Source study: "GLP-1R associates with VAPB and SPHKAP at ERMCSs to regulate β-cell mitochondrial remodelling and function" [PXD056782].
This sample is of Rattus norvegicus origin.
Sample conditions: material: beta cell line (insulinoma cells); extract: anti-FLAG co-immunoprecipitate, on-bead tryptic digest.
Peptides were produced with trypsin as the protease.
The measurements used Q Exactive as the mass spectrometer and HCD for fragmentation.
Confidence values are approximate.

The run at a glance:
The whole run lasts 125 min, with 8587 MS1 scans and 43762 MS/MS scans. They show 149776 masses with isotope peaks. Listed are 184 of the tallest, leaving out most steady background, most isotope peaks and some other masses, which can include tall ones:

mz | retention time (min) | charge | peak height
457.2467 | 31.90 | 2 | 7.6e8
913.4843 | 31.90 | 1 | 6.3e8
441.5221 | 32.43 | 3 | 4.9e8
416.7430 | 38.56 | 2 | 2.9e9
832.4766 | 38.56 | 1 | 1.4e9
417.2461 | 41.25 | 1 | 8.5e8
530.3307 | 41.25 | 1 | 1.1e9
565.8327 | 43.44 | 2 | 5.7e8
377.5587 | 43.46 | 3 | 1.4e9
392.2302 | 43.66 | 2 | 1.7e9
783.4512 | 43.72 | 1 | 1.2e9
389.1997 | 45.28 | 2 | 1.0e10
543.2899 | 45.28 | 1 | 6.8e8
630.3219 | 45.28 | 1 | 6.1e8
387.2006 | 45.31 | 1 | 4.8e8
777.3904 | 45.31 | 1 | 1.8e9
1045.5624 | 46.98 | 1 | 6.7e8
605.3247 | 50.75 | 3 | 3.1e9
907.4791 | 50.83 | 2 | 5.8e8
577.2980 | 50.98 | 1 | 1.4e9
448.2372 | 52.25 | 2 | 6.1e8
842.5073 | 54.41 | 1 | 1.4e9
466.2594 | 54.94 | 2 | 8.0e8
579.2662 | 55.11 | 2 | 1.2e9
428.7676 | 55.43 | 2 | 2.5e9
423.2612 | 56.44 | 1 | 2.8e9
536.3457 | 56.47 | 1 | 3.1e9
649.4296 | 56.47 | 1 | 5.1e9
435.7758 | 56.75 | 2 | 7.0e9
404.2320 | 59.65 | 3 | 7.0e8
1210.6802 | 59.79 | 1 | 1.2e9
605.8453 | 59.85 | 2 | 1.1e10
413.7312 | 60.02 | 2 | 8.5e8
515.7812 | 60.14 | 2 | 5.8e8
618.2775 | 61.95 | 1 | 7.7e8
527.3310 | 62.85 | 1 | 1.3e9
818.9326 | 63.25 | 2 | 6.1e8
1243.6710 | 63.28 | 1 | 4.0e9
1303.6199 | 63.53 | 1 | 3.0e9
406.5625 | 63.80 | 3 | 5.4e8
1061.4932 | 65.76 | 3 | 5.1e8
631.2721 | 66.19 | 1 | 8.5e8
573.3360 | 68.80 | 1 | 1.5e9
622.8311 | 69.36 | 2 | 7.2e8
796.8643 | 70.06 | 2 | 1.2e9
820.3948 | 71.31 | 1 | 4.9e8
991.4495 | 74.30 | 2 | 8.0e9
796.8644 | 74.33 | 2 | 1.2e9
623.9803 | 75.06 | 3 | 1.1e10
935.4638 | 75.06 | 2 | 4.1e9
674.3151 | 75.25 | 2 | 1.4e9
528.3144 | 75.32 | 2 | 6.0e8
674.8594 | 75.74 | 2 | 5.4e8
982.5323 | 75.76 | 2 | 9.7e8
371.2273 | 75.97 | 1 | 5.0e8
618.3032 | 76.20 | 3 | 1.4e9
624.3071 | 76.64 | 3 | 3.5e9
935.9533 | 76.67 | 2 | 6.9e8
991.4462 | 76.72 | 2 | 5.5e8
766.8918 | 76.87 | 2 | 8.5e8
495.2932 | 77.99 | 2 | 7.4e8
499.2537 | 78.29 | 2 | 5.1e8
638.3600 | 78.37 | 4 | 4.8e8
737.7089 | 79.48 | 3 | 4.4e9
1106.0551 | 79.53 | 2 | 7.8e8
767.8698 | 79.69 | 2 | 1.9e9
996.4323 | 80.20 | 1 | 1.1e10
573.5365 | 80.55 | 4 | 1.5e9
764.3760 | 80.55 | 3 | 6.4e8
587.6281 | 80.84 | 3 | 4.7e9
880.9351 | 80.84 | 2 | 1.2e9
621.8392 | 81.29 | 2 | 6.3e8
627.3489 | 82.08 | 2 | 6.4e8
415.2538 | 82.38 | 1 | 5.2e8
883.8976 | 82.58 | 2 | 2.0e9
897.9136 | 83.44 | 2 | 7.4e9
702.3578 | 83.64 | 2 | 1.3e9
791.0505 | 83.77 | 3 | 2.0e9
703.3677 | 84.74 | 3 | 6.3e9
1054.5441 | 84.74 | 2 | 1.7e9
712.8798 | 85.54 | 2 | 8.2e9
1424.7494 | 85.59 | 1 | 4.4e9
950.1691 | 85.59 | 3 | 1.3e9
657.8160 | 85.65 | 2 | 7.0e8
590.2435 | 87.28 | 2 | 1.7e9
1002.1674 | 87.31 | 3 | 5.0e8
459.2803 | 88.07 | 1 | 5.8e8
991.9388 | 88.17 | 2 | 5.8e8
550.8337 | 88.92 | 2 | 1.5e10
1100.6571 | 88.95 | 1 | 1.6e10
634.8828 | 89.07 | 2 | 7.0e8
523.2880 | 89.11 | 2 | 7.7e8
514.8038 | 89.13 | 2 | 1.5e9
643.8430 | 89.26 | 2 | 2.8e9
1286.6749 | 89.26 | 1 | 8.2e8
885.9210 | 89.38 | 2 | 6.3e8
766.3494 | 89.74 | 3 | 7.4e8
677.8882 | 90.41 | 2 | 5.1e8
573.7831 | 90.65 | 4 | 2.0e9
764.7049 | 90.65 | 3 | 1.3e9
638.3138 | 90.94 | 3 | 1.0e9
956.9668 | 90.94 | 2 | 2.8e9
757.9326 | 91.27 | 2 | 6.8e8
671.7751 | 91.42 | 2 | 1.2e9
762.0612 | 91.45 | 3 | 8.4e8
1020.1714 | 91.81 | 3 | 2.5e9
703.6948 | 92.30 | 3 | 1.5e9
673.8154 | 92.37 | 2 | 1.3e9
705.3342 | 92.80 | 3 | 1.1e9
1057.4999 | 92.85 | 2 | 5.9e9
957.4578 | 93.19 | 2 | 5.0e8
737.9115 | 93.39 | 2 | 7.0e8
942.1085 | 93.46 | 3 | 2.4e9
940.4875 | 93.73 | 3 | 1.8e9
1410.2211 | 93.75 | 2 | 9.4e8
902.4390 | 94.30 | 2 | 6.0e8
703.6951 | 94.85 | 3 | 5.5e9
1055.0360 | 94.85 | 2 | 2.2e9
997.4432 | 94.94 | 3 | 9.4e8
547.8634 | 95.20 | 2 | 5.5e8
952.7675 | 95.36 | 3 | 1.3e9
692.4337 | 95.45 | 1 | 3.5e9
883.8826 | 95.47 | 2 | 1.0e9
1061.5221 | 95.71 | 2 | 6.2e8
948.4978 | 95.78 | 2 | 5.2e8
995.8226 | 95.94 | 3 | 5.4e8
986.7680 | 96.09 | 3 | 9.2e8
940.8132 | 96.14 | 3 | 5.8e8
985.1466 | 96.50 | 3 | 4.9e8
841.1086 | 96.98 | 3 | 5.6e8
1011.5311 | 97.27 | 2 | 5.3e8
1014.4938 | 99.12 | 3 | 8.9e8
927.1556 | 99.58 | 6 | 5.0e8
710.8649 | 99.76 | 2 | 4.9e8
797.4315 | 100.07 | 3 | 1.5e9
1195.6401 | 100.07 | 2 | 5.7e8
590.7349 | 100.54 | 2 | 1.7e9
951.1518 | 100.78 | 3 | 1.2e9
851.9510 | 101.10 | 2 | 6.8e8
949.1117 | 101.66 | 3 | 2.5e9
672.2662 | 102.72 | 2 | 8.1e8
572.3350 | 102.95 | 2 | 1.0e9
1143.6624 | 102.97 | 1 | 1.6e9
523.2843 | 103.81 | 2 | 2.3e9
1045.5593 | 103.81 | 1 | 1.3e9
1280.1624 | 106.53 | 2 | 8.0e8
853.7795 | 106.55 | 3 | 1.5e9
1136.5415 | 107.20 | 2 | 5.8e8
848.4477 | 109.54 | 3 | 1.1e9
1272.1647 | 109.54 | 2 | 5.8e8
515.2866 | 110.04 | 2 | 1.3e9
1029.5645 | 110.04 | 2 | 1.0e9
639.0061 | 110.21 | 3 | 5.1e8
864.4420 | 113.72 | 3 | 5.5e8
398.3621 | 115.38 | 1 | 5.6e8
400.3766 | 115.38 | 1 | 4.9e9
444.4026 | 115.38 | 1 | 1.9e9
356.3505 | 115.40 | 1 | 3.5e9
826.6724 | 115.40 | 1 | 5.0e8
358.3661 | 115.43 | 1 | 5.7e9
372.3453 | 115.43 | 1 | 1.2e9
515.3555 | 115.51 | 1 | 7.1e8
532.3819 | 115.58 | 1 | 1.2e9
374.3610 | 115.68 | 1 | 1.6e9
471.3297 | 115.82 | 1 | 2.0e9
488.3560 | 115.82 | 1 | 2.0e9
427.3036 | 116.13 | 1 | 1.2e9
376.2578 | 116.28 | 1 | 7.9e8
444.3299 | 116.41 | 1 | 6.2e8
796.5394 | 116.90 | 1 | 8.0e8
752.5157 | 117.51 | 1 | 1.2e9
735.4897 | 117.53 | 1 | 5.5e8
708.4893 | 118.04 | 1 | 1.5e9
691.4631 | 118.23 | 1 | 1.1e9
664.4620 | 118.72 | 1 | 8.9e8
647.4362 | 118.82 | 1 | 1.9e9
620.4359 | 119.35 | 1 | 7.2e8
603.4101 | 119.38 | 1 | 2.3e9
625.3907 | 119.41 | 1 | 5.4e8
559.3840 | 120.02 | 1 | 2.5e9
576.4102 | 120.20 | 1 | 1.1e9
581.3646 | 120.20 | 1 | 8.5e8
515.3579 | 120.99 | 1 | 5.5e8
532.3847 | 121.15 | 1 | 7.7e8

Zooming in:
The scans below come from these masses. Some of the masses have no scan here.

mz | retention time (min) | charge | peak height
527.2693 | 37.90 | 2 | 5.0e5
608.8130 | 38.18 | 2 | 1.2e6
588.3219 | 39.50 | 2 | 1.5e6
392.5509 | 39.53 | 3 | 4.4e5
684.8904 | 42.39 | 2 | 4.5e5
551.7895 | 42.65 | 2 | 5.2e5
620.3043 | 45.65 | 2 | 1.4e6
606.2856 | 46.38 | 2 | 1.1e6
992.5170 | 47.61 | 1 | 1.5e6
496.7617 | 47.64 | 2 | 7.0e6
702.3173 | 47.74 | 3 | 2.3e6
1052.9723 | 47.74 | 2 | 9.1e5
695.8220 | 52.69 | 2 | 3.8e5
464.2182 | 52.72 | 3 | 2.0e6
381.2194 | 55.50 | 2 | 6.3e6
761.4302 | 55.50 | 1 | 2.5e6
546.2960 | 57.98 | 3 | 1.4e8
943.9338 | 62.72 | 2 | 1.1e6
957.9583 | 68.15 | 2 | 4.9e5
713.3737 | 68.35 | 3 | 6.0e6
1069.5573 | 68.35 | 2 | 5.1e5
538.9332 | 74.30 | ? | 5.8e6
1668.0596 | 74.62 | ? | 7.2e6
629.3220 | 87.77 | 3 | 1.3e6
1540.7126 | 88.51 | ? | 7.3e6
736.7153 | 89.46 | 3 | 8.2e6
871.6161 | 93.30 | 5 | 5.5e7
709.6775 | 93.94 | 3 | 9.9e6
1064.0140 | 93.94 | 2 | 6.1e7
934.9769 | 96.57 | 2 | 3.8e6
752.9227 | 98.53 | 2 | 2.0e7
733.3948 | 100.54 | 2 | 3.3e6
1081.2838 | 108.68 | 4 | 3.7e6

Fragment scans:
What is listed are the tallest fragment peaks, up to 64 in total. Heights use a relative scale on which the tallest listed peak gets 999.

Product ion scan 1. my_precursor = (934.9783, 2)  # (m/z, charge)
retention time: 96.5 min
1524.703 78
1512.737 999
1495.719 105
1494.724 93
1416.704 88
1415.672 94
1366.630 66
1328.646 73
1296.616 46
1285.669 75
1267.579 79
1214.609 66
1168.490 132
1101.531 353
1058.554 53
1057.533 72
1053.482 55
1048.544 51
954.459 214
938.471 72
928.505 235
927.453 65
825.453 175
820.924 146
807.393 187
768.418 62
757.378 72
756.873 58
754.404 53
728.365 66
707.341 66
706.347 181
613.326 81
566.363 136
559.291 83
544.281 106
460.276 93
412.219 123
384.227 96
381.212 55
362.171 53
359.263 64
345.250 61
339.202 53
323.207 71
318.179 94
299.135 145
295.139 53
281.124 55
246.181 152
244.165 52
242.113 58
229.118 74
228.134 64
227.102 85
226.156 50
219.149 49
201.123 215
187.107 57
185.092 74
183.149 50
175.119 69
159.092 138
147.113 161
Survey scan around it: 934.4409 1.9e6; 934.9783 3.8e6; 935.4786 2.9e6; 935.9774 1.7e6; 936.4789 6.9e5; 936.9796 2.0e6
Top hit: DLKPSNIFFTMDDVVK - 0.99
Labelled peaks:
- y1, 147.113
- internal PS, 185.092
- a2, 201.123
- internal KP, 226.156
- internal NI, 228.134
- b2, 229.118
- y2, 246.181
- internal PSN-H2O, 281.124
- internal PSN, 299.135
- b3-H2O, 339.202
- y3, 345.250
- internal PSNI, 412.219
- y4, 460.276
- internal PSNIF, 559.291
- y6, 706.347
- y13++, 756.873
- y13++ isotope, 757.378
- b7, 768.418
- y7, 807.393
- y14++, 820.924
- y8, 954.459
- y9, 1101.531
- y10, 1214.609
- y11, 1328.646
- y12, 1415.672
- y13-H2O, 1494.724
- y13-NH3, 1495.719
- y13, 1512.737
- b13, 1524.703

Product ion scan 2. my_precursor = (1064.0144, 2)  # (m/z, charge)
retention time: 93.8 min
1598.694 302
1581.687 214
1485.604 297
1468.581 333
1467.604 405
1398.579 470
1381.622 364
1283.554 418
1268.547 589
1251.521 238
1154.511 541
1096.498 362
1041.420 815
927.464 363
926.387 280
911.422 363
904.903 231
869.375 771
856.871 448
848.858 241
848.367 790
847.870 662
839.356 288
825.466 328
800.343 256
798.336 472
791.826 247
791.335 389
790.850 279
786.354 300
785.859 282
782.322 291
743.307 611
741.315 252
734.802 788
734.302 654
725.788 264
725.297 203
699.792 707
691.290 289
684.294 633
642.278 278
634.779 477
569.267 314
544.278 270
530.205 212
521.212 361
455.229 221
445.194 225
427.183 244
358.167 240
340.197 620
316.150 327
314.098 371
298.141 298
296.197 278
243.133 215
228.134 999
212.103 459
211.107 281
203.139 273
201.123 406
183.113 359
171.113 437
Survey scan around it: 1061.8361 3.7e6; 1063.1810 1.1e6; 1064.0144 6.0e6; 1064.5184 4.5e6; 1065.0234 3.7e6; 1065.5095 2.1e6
Top hit: LNPNKDNDGGAGDLEDSLVAL - 0.90
Labelled peaks:
- y2, 203.139
- b2-NH3, 211.107
- b2, 228.134
- internal DSL-H2O, 298.141
- internal DSL, 316.150
- internal PNK, 340.197
- internal LEDS, 445.194
- internal PNKDN, 569.267
- b13++, 634.779
- internal PNKDND, 684.294
- b17-H2O++, 847.870
- b17-H2O++ isotope, 848.367
- b17++, 856.871
- b18-NH3++, 904.903
- b8, 911.422
- b11, 1096.498
- b13-NH3, 1251.521
- b13, 1268.547
- b14, 1381.622

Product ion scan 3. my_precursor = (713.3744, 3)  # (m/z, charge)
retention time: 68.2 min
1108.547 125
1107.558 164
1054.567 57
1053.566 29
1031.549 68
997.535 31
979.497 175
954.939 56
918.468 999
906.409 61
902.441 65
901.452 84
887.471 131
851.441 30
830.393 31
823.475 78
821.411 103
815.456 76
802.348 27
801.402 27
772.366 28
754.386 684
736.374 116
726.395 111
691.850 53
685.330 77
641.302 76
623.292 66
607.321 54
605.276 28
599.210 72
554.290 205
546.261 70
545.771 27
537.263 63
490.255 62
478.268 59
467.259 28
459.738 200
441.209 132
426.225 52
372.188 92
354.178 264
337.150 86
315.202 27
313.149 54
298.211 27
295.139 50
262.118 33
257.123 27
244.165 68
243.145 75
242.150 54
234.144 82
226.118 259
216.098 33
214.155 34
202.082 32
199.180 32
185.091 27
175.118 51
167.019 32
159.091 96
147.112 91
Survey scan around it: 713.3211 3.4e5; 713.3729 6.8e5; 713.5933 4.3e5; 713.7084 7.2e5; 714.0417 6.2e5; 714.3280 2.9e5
Top hit: FSHPTALPQQIPSQQLMSK - 0.99
Labelled peaks:
- y1, 147.112
- internal PS, 185.091
- internal QI-CO, 214.155
- internal SQ, 216.098
- internal PQ, 226.118
- y2, 234.144
- internal QI, 242.150
- internal QQ, 257.123
- internal PSQ-H2O, 295.139
- internal PSQ, 313.149
- internal PQQ, 354.178
- b8++, 426.225
- internal PSQQ, 441.209
- y8++, 459.738
- internal LPQQ, 467.259
- y4, 478.268
- b9++, 490.255
- b10-NH3++, 545.771
- internal PSQQL, 554.290
- b6-H2O, 623.292
- b6, 641.302
- internal PSQQLM, 685.330
- a7, 726.395
- b7-H2O, 736.374
- b7, 754.386
- y7, 821.411
- b8, 851.441
- b16++, 887.471
- y8-NH3, 901.452
- y8, 918.468
- b9, 979.497
- y9, 1031.549
- b10, 1107.558

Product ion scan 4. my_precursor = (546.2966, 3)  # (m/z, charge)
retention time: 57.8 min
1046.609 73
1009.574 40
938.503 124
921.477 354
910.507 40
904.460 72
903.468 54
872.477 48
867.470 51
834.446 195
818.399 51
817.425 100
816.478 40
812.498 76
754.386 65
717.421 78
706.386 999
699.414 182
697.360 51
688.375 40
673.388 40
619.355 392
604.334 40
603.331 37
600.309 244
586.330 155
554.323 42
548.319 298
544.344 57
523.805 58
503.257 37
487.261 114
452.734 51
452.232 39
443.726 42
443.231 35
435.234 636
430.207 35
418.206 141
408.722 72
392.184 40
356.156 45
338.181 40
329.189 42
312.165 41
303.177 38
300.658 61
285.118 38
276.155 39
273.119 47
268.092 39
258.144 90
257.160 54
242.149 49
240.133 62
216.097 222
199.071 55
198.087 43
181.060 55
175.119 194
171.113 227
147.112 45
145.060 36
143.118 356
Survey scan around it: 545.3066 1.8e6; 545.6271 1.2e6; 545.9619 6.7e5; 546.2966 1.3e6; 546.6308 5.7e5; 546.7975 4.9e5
Top hit: SGERPLGGLAVPAEQR - 0.99
Labelled peaks:
- b2, 145.060
- y1, 175.119
- y5++, 300.658
- y2, 303.177
- b4, 430.207
- y4, 503.257
- y5, 600.309
- b13++, 603.331
- y13-H2O++, 673.388
- b7, 697.360
- b8, 754.386
- b9, 867.470
- a10, 910.507
- b10-NH3, 921.477
- b10, 938.503

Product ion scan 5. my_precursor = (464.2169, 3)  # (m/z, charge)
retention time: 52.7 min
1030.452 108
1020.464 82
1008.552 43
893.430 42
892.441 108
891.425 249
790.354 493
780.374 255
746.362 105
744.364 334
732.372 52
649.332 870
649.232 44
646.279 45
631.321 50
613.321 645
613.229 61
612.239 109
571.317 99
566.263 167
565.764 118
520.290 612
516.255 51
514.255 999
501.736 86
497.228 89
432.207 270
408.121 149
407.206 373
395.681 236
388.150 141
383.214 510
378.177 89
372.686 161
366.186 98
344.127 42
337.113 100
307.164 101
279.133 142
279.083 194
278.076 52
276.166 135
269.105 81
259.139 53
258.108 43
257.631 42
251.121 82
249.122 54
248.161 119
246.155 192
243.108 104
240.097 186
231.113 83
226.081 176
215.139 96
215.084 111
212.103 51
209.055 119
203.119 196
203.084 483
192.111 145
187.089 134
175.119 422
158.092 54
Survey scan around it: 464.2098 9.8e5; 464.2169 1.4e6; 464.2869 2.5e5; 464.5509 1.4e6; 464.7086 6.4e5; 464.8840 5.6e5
Top hit: NQQEFMVMHAR - 0.99
Labelled peaks:
- y1-NH3, 158.092
- y1, 175.119
- y3++, 192.111
- b2-NH3, 226.081
- internal QE-H2O, 240.097
- b2, 243.108
- y2, 246.155
- y4++, 257.631
- internal QE, 258.108
- internal MH, 269.105
- y5++, 307.164
- y3-NH3, 366.186
- y6++, 372.686
- y3, 383.214
- y4-NH3, 497.228
- y8-H2O++, 501.736
- y4, 514.255
- y9-H2O++, 565.764
- y5, 613.321
- y6, 744.364
- y7, 891.425
- y8, 1020.464
Probable second peptide in the scan: M[+15.9949]MEIMTR, charge 2, m/z 464.21; its peaks: y2 276.166, b2 279.083, y3 407.206, y4 520.290, y5 649.332, y6 780.374

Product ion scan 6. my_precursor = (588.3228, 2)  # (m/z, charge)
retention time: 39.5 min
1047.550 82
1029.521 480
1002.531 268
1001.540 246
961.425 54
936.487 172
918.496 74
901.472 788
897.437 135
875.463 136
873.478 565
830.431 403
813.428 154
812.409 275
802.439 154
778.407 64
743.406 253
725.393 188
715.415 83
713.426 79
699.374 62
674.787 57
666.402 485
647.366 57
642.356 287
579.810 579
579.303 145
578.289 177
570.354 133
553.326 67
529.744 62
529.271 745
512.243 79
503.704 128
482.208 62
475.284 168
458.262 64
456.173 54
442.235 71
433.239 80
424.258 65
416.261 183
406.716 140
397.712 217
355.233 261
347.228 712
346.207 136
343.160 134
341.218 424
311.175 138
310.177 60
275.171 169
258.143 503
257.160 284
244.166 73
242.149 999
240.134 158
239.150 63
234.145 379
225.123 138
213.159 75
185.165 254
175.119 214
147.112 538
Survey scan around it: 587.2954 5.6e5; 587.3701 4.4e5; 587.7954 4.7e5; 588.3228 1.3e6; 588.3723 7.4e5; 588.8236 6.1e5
Top hit: RLGSDLTSAQK - 0.99
Labelled peaks:
- y1, 147.112
- y2-H2O, 257.160
- y2-NH3, 258.143
- y2, 275.171
- y3, 346.207
- b8-H2O++, 406.716
- y4, 433.239
- b9-H2O++, 442.235
- b5-NH3, 512.243
- b5, 529.271
- precursor-NH3++, 579.810
- b6, 642.356
- y6, 647.366
- b7-H2O, 725.393
- b7, 743.406
- a8, 802.439
- b8, 830.431
- a9, 873.478
- b9, 901.472
- a10, 1001.540
- b10, 1029.521

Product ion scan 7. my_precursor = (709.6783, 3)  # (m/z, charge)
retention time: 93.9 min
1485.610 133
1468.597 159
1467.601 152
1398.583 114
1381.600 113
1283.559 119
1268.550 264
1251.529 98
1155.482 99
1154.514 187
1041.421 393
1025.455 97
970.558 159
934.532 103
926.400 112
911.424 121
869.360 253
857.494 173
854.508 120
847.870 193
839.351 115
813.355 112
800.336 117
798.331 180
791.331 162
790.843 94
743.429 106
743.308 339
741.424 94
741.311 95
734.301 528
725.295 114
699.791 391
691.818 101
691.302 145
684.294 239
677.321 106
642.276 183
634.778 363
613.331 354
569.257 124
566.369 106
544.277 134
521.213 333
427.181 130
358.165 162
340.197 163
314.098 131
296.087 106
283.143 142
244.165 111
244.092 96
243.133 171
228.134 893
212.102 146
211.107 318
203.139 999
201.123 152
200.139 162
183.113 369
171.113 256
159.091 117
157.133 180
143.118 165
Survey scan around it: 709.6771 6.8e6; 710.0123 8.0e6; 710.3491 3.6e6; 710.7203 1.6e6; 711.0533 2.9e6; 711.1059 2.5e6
The same neutral mass as scan 2, at another charge and at about the same time. Shared peaks include that scan's b2, b8, b13, b13++ and y2.
Top hit: LNPNKDNDGGAGDLEDSLVAL - 0.90
Labelled peaks:
- a2, 200.139
- y2, 203.139
- b2-NH3, 211.107
- b2, 228.134
- internal AGD, 244.092
- internal PNK, 340.197
- b13++, 634.778
- internal PNKDND, 684.294
- b16++, 813.355
- b17-H2O++, 847.870
- b8, 911.424
- b10, 1025.455
- b13-NH3, 1251.529
- b13, 1268.550

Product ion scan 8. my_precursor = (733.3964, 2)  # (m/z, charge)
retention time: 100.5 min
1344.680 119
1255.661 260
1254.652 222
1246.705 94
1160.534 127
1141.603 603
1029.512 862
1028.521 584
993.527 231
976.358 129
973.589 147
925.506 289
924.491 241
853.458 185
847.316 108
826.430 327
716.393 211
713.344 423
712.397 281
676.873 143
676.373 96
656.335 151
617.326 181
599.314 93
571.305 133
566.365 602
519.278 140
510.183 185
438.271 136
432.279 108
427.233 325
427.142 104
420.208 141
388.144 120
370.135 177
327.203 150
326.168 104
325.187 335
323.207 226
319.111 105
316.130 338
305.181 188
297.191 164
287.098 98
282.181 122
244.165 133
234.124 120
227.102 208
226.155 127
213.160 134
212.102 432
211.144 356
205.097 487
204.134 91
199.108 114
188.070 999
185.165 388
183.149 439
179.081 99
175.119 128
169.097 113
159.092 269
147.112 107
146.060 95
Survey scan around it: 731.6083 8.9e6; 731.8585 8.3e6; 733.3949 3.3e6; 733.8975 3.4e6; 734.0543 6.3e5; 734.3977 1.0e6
Top hit: [+43.0058]-APIICVLGHVDTGK - 0.85
Labelled peaks:
- y1, 147.112
- y2, 204.134
- b2, 212.102
- a3, 297.191
- y3, 305.181
- b3, 325.187
- y4, 420.208
- internal PIIC, 427.233
- b4, 438.271
- y5, 519.278
- y11++, 571.305
- y6, 656.335
- y13++, 676.373
- y13++ isotope, 676.873
- y9, 925.506
- y10, 1028.521
- y11, 1141.603

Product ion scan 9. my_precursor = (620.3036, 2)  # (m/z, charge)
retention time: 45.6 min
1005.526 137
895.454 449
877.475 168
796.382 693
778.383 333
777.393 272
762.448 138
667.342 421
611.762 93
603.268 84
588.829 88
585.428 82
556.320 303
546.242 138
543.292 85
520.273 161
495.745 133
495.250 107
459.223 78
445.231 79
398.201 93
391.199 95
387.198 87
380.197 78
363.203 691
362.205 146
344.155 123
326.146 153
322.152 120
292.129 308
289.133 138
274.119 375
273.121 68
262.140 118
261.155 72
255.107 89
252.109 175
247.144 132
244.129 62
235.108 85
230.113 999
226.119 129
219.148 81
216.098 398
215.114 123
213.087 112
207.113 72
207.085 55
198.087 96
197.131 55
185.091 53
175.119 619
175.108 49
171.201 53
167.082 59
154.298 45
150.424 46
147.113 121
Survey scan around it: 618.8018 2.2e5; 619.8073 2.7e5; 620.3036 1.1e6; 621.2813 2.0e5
Top hit: AGSQVEFGTTNK via the M+1 peak - 0.99
Labelled peaks:
- y1, 147.113
- b3-H2O, 198.087
- b3, 216.098
- y2-NH3, 244.129
- internal GSQ-H2O, 255.107
- y2, 261.155
- internal GSQ, 273.121
- b4-H2O, 326.146
- b4, 344.155
- y3, 362.205
- y5, 520.273
- y6, 667.342
- y7-H2O, 778.383
- y7, 796.382
- y8, 895.454

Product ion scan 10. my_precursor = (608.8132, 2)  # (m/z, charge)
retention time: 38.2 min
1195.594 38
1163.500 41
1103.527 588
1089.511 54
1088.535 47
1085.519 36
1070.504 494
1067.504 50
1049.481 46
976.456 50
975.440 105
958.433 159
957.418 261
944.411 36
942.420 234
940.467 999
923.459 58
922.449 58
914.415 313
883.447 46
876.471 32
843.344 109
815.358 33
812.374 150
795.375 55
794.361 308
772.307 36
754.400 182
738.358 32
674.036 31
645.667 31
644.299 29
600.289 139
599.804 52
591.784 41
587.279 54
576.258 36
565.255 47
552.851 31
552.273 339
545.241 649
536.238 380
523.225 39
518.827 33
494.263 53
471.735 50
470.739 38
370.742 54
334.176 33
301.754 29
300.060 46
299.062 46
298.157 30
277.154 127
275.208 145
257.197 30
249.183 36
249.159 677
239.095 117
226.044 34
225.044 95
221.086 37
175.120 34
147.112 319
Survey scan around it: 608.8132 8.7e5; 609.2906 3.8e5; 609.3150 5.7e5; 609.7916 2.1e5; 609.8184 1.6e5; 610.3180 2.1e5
Top hit: IYGESAEAVKK plus a sodium ion in place of a proton (+21.982 Da), site not determined - 0.90
Labelled peaks:
- y1, 147.112
- a2, 249.159
- y2-H2O, 257.197
- y2, 275.208
- b2, 277.154
- b3, 334.176
- y9++, 470.739
- y10++, 552.273
- precursor-H2O++, 599.804
- precursor-NH3++, 600.289
- y7, 754.400
- b7, 772.307
- b8, 843.344
- y8, 883.447
- a9, 914.415
- y9-H2O, 922.449
- y9-NH3, 923.459
- y9, 940.467
- b9, 942.420
- b10, 1070.504
- y10-H2O, 1085.519
- y10, 1103.527

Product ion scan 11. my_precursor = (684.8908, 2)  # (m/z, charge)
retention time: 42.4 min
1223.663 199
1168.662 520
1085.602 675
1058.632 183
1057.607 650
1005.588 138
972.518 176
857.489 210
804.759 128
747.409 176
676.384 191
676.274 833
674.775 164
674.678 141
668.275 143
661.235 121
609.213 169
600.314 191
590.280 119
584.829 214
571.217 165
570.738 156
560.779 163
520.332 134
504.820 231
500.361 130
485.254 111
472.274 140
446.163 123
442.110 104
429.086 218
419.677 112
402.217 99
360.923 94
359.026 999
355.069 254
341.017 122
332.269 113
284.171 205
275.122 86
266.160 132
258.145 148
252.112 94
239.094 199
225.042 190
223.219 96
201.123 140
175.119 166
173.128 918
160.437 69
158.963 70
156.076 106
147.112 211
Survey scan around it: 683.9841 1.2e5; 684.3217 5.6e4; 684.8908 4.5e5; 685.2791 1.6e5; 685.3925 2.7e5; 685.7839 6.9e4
Top hit: TVYQVRPQLHK - 0.99
Labelled peaks:
- y1, 147.112
- a2, 173.128
- b2, 201.123
- y2-H2O, 266.160
- y2, 284.171
- y9++, 584.829
- b6, 747.409
- b8, 972.518
- y8, 1005.588
- a9, 1057.607
- b9, 1085.602

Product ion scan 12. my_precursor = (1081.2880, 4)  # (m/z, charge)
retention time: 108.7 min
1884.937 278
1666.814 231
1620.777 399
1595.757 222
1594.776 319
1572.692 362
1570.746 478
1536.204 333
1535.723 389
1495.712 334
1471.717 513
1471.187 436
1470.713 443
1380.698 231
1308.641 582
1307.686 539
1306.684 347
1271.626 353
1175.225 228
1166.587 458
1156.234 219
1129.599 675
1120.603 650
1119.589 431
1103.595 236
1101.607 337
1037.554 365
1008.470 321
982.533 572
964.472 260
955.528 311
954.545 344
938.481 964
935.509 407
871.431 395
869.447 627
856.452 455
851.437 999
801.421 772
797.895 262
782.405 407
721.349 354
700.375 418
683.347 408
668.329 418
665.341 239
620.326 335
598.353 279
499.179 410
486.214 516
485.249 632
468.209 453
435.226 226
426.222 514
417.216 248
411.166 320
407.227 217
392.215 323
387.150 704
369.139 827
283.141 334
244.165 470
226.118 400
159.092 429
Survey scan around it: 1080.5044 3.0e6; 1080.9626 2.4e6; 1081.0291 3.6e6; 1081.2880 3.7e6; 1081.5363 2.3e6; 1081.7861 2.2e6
Top hit: EEQVISLGPQVAEGENVFGVCHIFASFNDTFVHVTDLSGK via the M+2 peak - 0.50; else EEQVISLGPQVAEGEN[+0.9840]VFGVCHIFASFNDTFVHVTDLSGK via the M+1 peak - 0.05
Labelled peaks for the leading candidate:
- internal GPQ, 283.141
- b3-H2O, 369.139
- b3, 387.150
- b4-H2O, 468.209
- internal TFVH, 485.249
- b4, 486.214
- y6, 620.326
- b6-H2O, 668.329
- b7-NH3, 782.405
- b8, 856.452
- y9-NH3, 938.481
- y9, 955.528
- b13, 1380.698
- y27++, 1470.713
- y29++, 1570.746
- y15, 1666.814
- y17, 1884.937

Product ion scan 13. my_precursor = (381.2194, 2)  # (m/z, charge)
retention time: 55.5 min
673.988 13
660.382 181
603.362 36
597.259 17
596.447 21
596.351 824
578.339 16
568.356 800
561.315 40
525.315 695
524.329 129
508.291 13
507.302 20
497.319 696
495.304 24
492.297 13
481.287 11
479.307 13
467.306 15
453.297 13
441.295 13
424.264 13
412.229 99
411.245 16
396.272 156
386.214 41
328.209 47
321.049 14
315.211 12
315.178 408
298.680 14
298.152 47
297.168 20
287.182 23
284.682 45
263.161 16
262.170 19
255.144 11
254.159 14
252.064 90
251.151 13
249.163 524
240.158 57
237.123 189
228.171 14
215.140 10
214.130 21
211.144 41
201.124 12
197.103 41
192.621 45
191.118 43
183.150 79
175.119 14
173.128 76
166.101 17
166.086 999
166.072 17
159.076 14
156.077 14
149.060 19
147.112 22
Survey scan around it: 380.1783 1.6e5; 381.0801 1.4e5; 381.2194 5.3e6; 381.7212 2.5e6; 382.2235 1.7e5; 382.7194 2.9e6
Top hit: TGRPIAF - 0.99
Labelled peaks:
- b2, 159.076
- y1, 166.086
- internal PI-CO, 183.150
- internal PI, 211.144
- internal GR, 214.130
- y2, 237.123
- b5-H2O++, 254.159
- b5++, 263.161
- a3, 287.182
- b3-H2O, 297.168
- b3-NH3, 298.152
- b6++, 298.680
- b3, 315.178
- b4, 412.229
- internal GRPI, 424.264
- a5, 497.319
- b5-H2O, 507.302
- b5-NH3, 508.291
- b5, 525.315
- a6, 568.356
- b6-H2O, 578.339
- b6, 596.351
- y5, 603.362
- y6, 660.382

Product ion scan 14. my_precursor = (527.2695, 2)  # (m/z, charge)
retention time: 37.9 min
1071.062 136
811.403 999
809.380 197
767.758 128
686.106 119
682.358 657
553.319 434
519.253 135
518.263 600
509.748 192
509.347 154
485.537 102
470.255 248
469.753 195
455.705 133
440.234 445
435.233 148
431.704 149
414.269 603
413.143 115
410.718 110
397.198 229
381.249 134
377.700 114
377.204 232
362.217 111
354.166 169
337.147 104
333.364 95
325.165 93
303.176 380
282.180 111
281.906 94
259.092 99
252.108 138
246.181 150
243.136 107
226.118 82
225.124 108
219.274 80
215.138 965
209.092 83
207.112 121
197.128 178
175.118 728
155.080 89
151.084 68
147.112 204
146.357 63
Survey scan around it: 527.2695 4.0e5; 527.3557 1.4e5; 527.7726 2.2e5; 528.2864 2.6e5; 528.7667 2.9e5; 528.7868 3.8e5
Top hit: EIEELHQR - 0.99
Labelled peaks:
- y1, 175.118
- a2, 215.138
- b2-H2O, 225.124
- internal EE, 259.092
- y2, 303.176
- b3-H2O, 354.166
- y6-H2O++, 397.198
- y3, 440.234
- precursor-H2O++, 518.263
- y4, 553.319
- y5, 682.358
- y6, 811.403

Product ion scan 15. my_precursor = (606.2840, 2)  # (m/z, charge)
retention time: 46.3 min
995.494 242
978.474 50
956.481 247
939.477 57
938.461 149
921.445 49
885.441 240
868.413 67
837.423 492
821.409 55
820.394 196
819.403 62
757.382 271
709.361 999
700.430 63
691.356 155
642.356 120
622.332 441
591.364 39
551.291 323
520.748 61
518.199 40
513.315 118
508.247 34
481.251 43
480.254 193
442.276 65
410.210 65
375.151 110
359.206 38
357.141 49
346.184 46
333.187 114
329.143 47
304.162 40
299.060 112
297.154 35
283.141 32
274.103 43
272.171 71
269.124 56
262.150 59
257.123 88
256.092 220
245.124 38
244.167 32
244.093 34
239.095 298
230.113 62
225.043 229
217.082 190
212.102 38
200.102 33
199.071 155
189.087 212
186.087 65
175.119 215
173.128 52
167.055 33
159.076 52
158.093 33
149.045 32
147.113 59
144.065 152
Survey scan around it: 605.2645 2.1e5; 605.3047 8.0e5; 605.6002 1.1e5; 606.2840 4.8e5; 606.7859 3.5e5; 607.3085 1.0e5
Top hit: DTGTQSAAFASR - 0.99
Labelled peaks:
- y1-NH3, 158.093
- internal TG, 159.076
- y1, 175.119
- a2, 189.087
- b2-H2O, 199.071
- internal TQ-H2O, 212.102
- b2, 217.082
- internal TQ, 230.113
- y2-NH3, 245.124
- b3-H2O, 256.092
- y2, 262.150
- b3, 274.103
- y3, 333.187
- b4-H2O, 357.141
- b4, 375.151
- y8-H2O++, 410.210
- y4, 480.254
- y5, 551.291
- y6, 622.332
- y7-H2O, 691.356
- y7, 709.361
- y8-H2O, 819.403
- y8-NH3, 820.394
- y8, 837.423
- y9-NH3, 921.445
- y9, 938.461
- y10, 995.494

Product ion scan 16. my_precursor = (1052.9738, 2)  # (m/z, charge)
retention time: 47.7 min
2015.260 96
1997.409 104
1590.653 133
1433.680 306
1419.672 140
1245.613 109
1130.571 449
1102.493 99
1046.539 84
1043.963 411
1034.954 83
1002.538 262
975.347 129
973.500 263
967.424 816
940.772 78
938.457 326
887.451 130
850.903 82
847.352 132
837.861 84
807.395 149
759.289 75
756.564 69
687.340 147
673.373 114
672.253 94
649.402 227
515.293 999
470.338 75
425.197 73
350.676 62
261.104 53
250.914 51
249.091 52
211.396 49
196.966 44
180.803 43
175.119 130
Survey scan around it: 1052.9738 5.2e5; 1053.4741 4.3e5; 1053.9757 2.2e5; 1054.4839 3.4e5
Top hit: SSSGSEHSTDGSVSLGDGPVSR - 0.90
Labelled peaks:
- y1, 175.119
- y5, 515.293
- b7, 672.253
- y7, 687.340
- b8, 759.289
- y9, 887.451
- b10, 975.347
- precursor-H2O++, 1043.963
- y12, 1130.571
- y13, 1245.613
- y15, 1433.680
- b17, 1590.653

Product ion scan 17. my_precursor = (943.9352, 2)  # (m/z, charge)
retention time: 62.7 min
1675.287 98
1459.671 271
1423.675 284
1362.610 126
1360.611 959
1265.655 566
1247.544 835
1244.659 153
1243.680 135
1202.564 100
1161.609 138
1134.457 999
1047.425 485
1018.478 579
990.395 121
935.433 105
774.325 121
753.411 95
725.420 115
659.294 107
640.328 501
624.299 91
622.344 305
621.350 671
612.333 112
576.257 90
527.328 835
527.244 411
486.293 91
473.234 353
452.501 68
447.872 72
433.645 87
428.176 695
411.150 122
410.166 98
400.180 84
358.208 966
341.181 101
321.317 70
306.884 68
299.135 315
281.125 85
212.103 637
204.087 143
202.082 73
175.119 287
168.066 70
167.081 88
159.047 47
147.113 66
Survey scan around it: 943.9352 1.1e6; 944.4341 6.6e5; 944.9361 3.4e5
Top hit: PNSEVLLSGSEDADDPNK - 0.99
Labelled peaks:
- y1, 147.113
- internal NS, 202.082
- b2, 212.103
- b3-H2O, 281.125
- b3, 299.135
- y3-NH3, 341.181
- y3, 358.208
- a4, 400.180
- b4-H2O, 410.166
- b4-NH3, 411.150
- b4, 428.176
- y4, 473.234
- b5, 527.244
- a6, 612.333
- b6, 640.328
- y6, 659.294
- a7, 725.420
- b7, 753.411
- y7, 774.325
- y9, 990.395
- y10, 1047.425
- y11, 1134.457
- y12, 1247.544
- y13, 1360.611
- y14, 1459.671

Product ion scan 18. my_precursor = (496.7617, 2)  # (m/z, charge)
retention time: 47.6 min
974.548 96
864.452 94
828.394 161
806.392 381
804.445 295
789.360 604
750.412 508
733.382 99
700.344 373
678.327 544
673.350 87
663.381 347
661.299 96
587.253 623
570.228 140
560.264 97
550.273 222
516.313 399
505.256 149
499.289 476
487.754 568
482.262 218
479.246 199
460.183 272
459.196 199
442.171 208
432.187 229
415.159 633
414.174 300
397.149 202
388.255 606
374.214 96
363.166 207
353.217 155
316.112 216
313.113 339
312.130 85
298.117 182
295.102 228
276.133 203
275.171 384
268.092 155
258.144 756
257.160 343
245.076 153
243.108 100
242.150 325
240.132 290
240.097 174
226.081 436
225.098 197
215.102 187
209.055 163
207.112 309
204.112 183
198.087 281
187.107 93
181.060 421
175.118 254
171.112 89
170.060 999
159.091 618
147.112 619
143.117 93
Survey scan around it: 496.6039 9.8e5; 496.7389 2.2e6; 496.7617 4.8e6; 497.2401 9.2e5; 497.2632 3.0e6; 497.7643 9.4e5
Top hit: QNSFQLQK - 0.99
Labelled peaks:
- y1, 147.112
- b2-H2O, 225.098
- b2-NH3, 226.081
- internal QL, 242.150
- b2, 243.108
- y2-H2O, 257.160
- y2-NH3, 258.144
- y2, 275.171
- internal FQ, 276.133
- b3-H2O, 312.130
- b3-NH3, 313.113
- internal SFQ, 363.166
- y3, 388.255
- b4-H2O, 459.196
- b4-NH3, 460.183
- precursor-H2O++, 487.754
- y4-NH3, 499.289
- y4, 516.313
- b5-H2O, 587.253
- y5, 663.381
- b6-H2O, 700.344
- y6-NH3, 733.382
- y6, 750.412
- b7-H2O, 828.394
- y7, 864.452

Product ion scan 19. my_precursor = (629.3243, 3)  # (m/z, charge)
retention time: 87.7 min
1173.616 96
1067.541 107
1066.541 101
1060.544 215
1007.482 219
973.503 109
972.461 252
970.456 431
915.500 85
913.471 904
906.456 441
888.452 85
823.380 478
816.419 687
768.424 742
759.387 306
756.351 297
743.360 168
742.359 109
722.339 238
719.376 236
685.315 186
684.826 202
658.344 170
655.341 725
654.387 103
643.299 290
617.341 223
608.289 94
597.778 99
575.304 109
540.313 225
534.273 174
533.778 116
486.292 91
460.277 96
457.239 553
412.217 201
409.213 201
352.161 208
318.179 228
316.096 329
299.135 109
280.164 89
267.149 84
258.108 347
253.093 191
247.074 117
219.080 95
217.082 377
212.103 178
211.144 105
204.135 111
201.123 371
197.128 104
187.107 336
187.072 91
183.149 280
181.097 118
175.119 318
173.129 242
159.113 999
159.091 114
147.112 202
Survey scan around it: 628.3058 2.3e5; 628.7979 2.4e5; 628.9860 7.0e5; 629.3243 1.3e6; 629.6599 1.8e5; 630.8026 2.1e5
Top hit: DLKPSNIFFTM[+15.9949]DDVVK via the M+1 peak - 0.90
Labelled peaks:
- y1, 147.112
- y3++, 173.129
- a2, 201.123
- internal PSN, 299.135
- internal PSNI, 412.217
- y4, 460.277
- y5, 575.304
- b6, 655.341
- y6-CH4SO, 658.344
- y6, 722.339
- y13-NH3++, 756.351
- y7-CH4SO, 759.387
- b7, 768.424
- y7, 823.380
- y8-CH4SO, 906.456
- b8, 915.500
- y8, 970.456

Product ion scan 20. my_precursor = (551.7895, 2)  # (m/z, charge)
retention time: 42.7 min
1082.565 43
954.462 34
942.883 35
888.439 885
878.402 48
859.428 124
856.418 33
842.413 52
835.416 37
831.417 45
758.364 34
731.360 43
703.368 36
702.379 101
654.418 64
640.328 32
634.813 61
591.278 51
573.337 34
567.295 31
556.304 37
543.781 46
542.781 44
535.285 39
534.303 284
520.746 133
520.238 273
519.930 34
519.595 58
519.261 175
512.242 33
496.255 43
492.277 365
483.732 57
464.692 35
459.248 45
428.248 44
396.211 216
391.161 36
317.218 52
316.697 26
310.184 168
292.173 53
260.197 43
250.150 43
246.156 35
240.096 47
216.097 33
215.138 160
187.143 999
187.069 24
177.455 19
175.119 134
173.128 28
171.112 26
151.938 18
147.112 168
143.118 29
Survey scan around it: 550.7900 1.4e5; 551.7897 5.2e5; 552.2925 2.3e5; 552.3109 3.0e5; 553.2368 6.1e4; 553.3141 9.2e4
Top hit: TLGEEQQGIK - 0.99
Labelled peaks:
- internal LG-CO, 143.118
- y1, 147.112
- internal LG, 171.112
- internal GE, 187.069
- a2, 187.143
- b2, 215.138
- y2, 260.197
- y3, 317.218
- y4-NH3, 428.248
- b5-H2O, 512.242
- precursor-H2O++, 542.781
- y5-NH3, 556.304
- y5, 573.337
- y6, 702.379
- y7, 831.417
- y8, 888.439

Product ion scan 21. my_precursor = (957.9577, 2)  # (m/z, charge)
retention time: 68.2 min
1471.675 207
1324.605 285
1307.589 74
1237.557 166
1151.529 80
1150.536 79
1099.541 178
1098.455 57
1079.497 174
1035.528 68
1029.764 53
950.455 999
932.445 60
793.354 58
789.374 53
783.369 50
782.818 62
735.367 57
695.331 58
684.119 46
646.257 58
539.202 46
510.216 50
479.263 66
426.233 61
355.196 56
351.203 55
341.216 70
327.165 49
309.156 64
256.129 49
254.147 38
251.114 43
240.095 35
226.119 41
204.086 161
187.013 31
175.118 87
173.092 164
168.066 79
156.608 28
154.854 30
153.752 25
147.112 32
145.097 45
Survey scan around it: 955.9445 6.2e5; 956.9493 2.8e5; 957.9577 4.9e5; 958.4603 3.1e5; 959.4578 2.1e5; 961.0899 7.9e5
Top hit: TAVTAFSSAEPGTSEQGFK - 0.99
Labelled peaks:
- a2, 145.097
- y1, 147.112
- b2, 173.092
- b3-H2O, 254.147
- internal PGT, 256.129
- y3, 351.203
- b4-H2O, 355.196
- b5-H2O, 426.233
- y4, 479.263
- y6, 695.331
- y9-H2O, 932.445
- y9, 950.455
- y10, 1079.497
- y11, 1150.536
- y12, 1237.557
- b14, 1307.589
- y13, 1324.605
- y14, 1471.675

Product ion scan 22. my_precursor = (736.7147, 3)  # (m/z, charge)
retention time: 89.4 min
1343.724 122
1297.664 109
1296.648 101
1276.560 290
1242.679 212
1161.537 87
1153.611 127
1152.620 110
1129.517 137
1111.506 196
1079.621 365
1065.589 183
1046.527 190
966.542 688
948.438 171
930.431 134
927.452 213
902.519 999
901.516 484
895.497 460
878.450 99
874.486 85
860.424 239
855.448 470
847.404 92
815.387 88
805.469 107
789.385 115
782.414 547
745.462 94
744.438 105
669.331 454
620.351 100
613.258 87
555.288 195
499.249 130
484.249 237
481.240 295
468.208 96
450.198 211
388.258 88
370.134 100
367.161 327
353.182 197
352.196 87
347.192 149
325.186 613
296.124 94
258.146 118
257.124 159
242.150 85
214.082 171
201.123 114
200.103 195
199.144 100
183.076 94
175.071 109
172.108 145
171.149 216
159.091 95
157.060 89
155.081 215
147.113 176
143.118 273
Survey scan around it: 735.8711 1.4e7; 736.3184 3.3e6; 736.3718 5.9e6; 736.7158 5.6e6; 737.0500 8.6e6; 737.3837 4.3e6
Top hit: QAGIEPGPDTYLALLNAHAEK - 0.99
Labelled peaks:
- y1, 147.113
- internal PG, 155.081
- a2, 172.108
- b2-NH3, 183.076
- b2, 200.103
- internal AGI, 242.150
- b3, 257.124
- y2-H2O, 258.146
- y3, 347.192
- b4-H2O, 352.196
- b4-NH3, 353.182
- internal PGPD, 367.161
- internal PGPDT, 468.208
- b5-H2O, 481.240
- y4, 484.249
- b5, 499.249
- y5, 555.288
- y6, 669.331
- y7, 782.414
- y16++, 855.448
- y8, 895.497
- b10-H2O, 948.438
- y9, 966.542
- y10, 1079.621
- b11-H2O, 1111.506
- b11, 1129.517
- y11, 1242.679
- y12, 1343.724

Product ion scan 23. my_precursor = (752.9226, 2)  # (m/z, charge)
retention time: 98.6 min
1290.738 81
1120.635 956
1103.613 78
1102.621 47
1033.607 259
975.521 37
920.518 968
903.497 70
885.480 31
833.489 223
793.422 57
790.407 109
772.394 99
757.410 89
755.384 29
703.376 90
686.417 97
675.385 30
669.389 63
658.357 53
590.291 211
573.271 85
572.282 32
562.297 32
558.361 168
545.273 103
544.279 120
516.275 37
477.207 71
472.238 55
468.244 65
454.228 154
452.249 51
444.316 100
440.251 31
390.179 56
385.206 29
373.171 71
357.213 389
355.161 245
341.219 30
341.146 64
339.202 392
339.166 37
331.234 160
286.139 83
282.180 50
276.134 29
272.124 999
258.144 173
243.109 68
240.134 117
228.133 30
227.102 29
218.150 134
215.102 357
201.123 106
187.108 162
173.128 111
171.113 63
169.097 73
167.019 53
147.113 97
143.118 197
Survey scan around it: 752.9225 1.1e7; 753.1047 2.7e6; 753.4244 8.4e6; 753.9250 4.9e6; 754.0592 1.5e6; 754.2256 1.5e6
Top hit: VDGISISFQNLLAK - 0.99
Labelled peaks:
- internal GI-CO, 143.118
- y1, 147.113
- internal GI, 171.113
- a2, 187.108
- y2-NH3, 201.123
- b2, 215.102
- y2, 218.150
- internal NL, 228.133
- internal GIS-H2O, 240.134
- internal QN, 243.109
- internal GIS, 258.144
- b3, 272.124
- internal FQ, 276.134
- internal DGI, 286.139
- y3, 331.234
- internal NLL, 341.219
- a4, 357.213
- internal DGIS, 373.171
- b4, 385.206
- internal FQN, 390.179
- y4, 444.316
- y8-NH3++, 452.249
- b5-H2O, 454.228
- b5, 472.238
- internal SFQN, 477.207
- y5, 558.361
- y6-NH3, 669.389
- y6, 686.417
- y7, 833.489
- y8-NH3, 903.497
- y8, 920.518
- y9, 1033.607
- y10-H2O, 1102.621
- y10-NH3, 1103.613
- y10, 1120.635
- y12, 1290.738

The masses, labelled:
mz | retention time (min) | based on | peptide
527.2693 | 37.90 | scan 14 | EIEELHQR
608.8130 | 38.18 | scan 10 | IYGESAEAVKK, carrying a sodium ion in place of a proton (+21.982 Da) at an undetermined site
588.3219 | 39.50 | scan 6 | RLGSDLTSAQK
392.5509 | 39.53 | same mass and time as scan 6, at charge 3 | RLGSDLTSAQK
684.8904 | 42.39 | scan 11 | TVYQVRPQLHK
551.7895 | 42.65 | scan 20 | TLGEEQQGIK
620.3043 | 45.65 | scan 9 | AGSQVEFGTTNK via the M+1 peak
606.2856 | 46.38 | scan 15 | DTGTQSAAFASR
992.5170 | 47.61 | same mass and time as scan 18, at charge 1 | QNSFQLQK
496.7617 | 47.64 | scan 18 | QNSFQLQK
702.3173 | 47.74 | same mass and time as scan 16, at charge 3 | SSSGSEHSTDGSVSLGDGPVSR
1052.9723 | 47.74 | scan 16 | SSSGSEHSTDGSVSLGDGPVSR
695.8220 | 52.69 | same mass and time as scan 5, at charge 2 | NQQEFMVMHAR
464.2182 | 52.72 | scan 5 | NQQEFMVMHAR
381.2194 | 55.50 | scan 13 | TGRPIAF
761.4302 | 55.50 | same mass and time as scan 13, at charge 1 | TGRPIAF
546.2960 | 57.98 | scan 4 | SGERPLGGLAVPAEQR
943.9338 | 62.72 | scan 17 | PNSEVLLSGSEDADDPNK
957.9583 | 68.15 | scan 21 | TAVTAFSSAEPGTSEQGFK
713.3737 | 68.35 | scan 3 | FSHPTALPQQIPSQQLMSK
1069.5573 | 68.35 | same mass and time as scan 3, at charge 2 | FSHPTALPQQIPSQQLMSK
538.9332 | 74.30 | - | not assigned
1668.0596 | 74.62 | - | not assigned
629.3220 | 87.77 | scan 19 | DLKPSNIFFTM[+15.9949]DDVVK via the M+1 peak
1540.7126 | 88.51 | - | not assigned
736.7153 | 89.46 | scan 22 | QAGIEPGPDTYLALLNAHAEK
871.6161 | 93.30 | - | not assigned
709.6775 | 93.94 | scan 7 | LNPNKDNDGGAGDLEDSLVAL
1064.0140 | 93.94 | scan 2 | LNPNKDNDGGAGDLEDSLVAL
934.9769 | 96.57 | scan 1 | DLKPSNIFFTMDDVVK
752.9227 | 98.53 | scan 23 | VDGISISFQNLLAK
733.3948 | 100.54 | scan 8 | [+43.0058]-APIICVLGHVDTGK
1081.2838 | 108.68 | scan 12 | EEQVISLGPQVAEGENVFGVCHIFASFNDTFVHVTDLSGK via the M+2 peak (uncertain)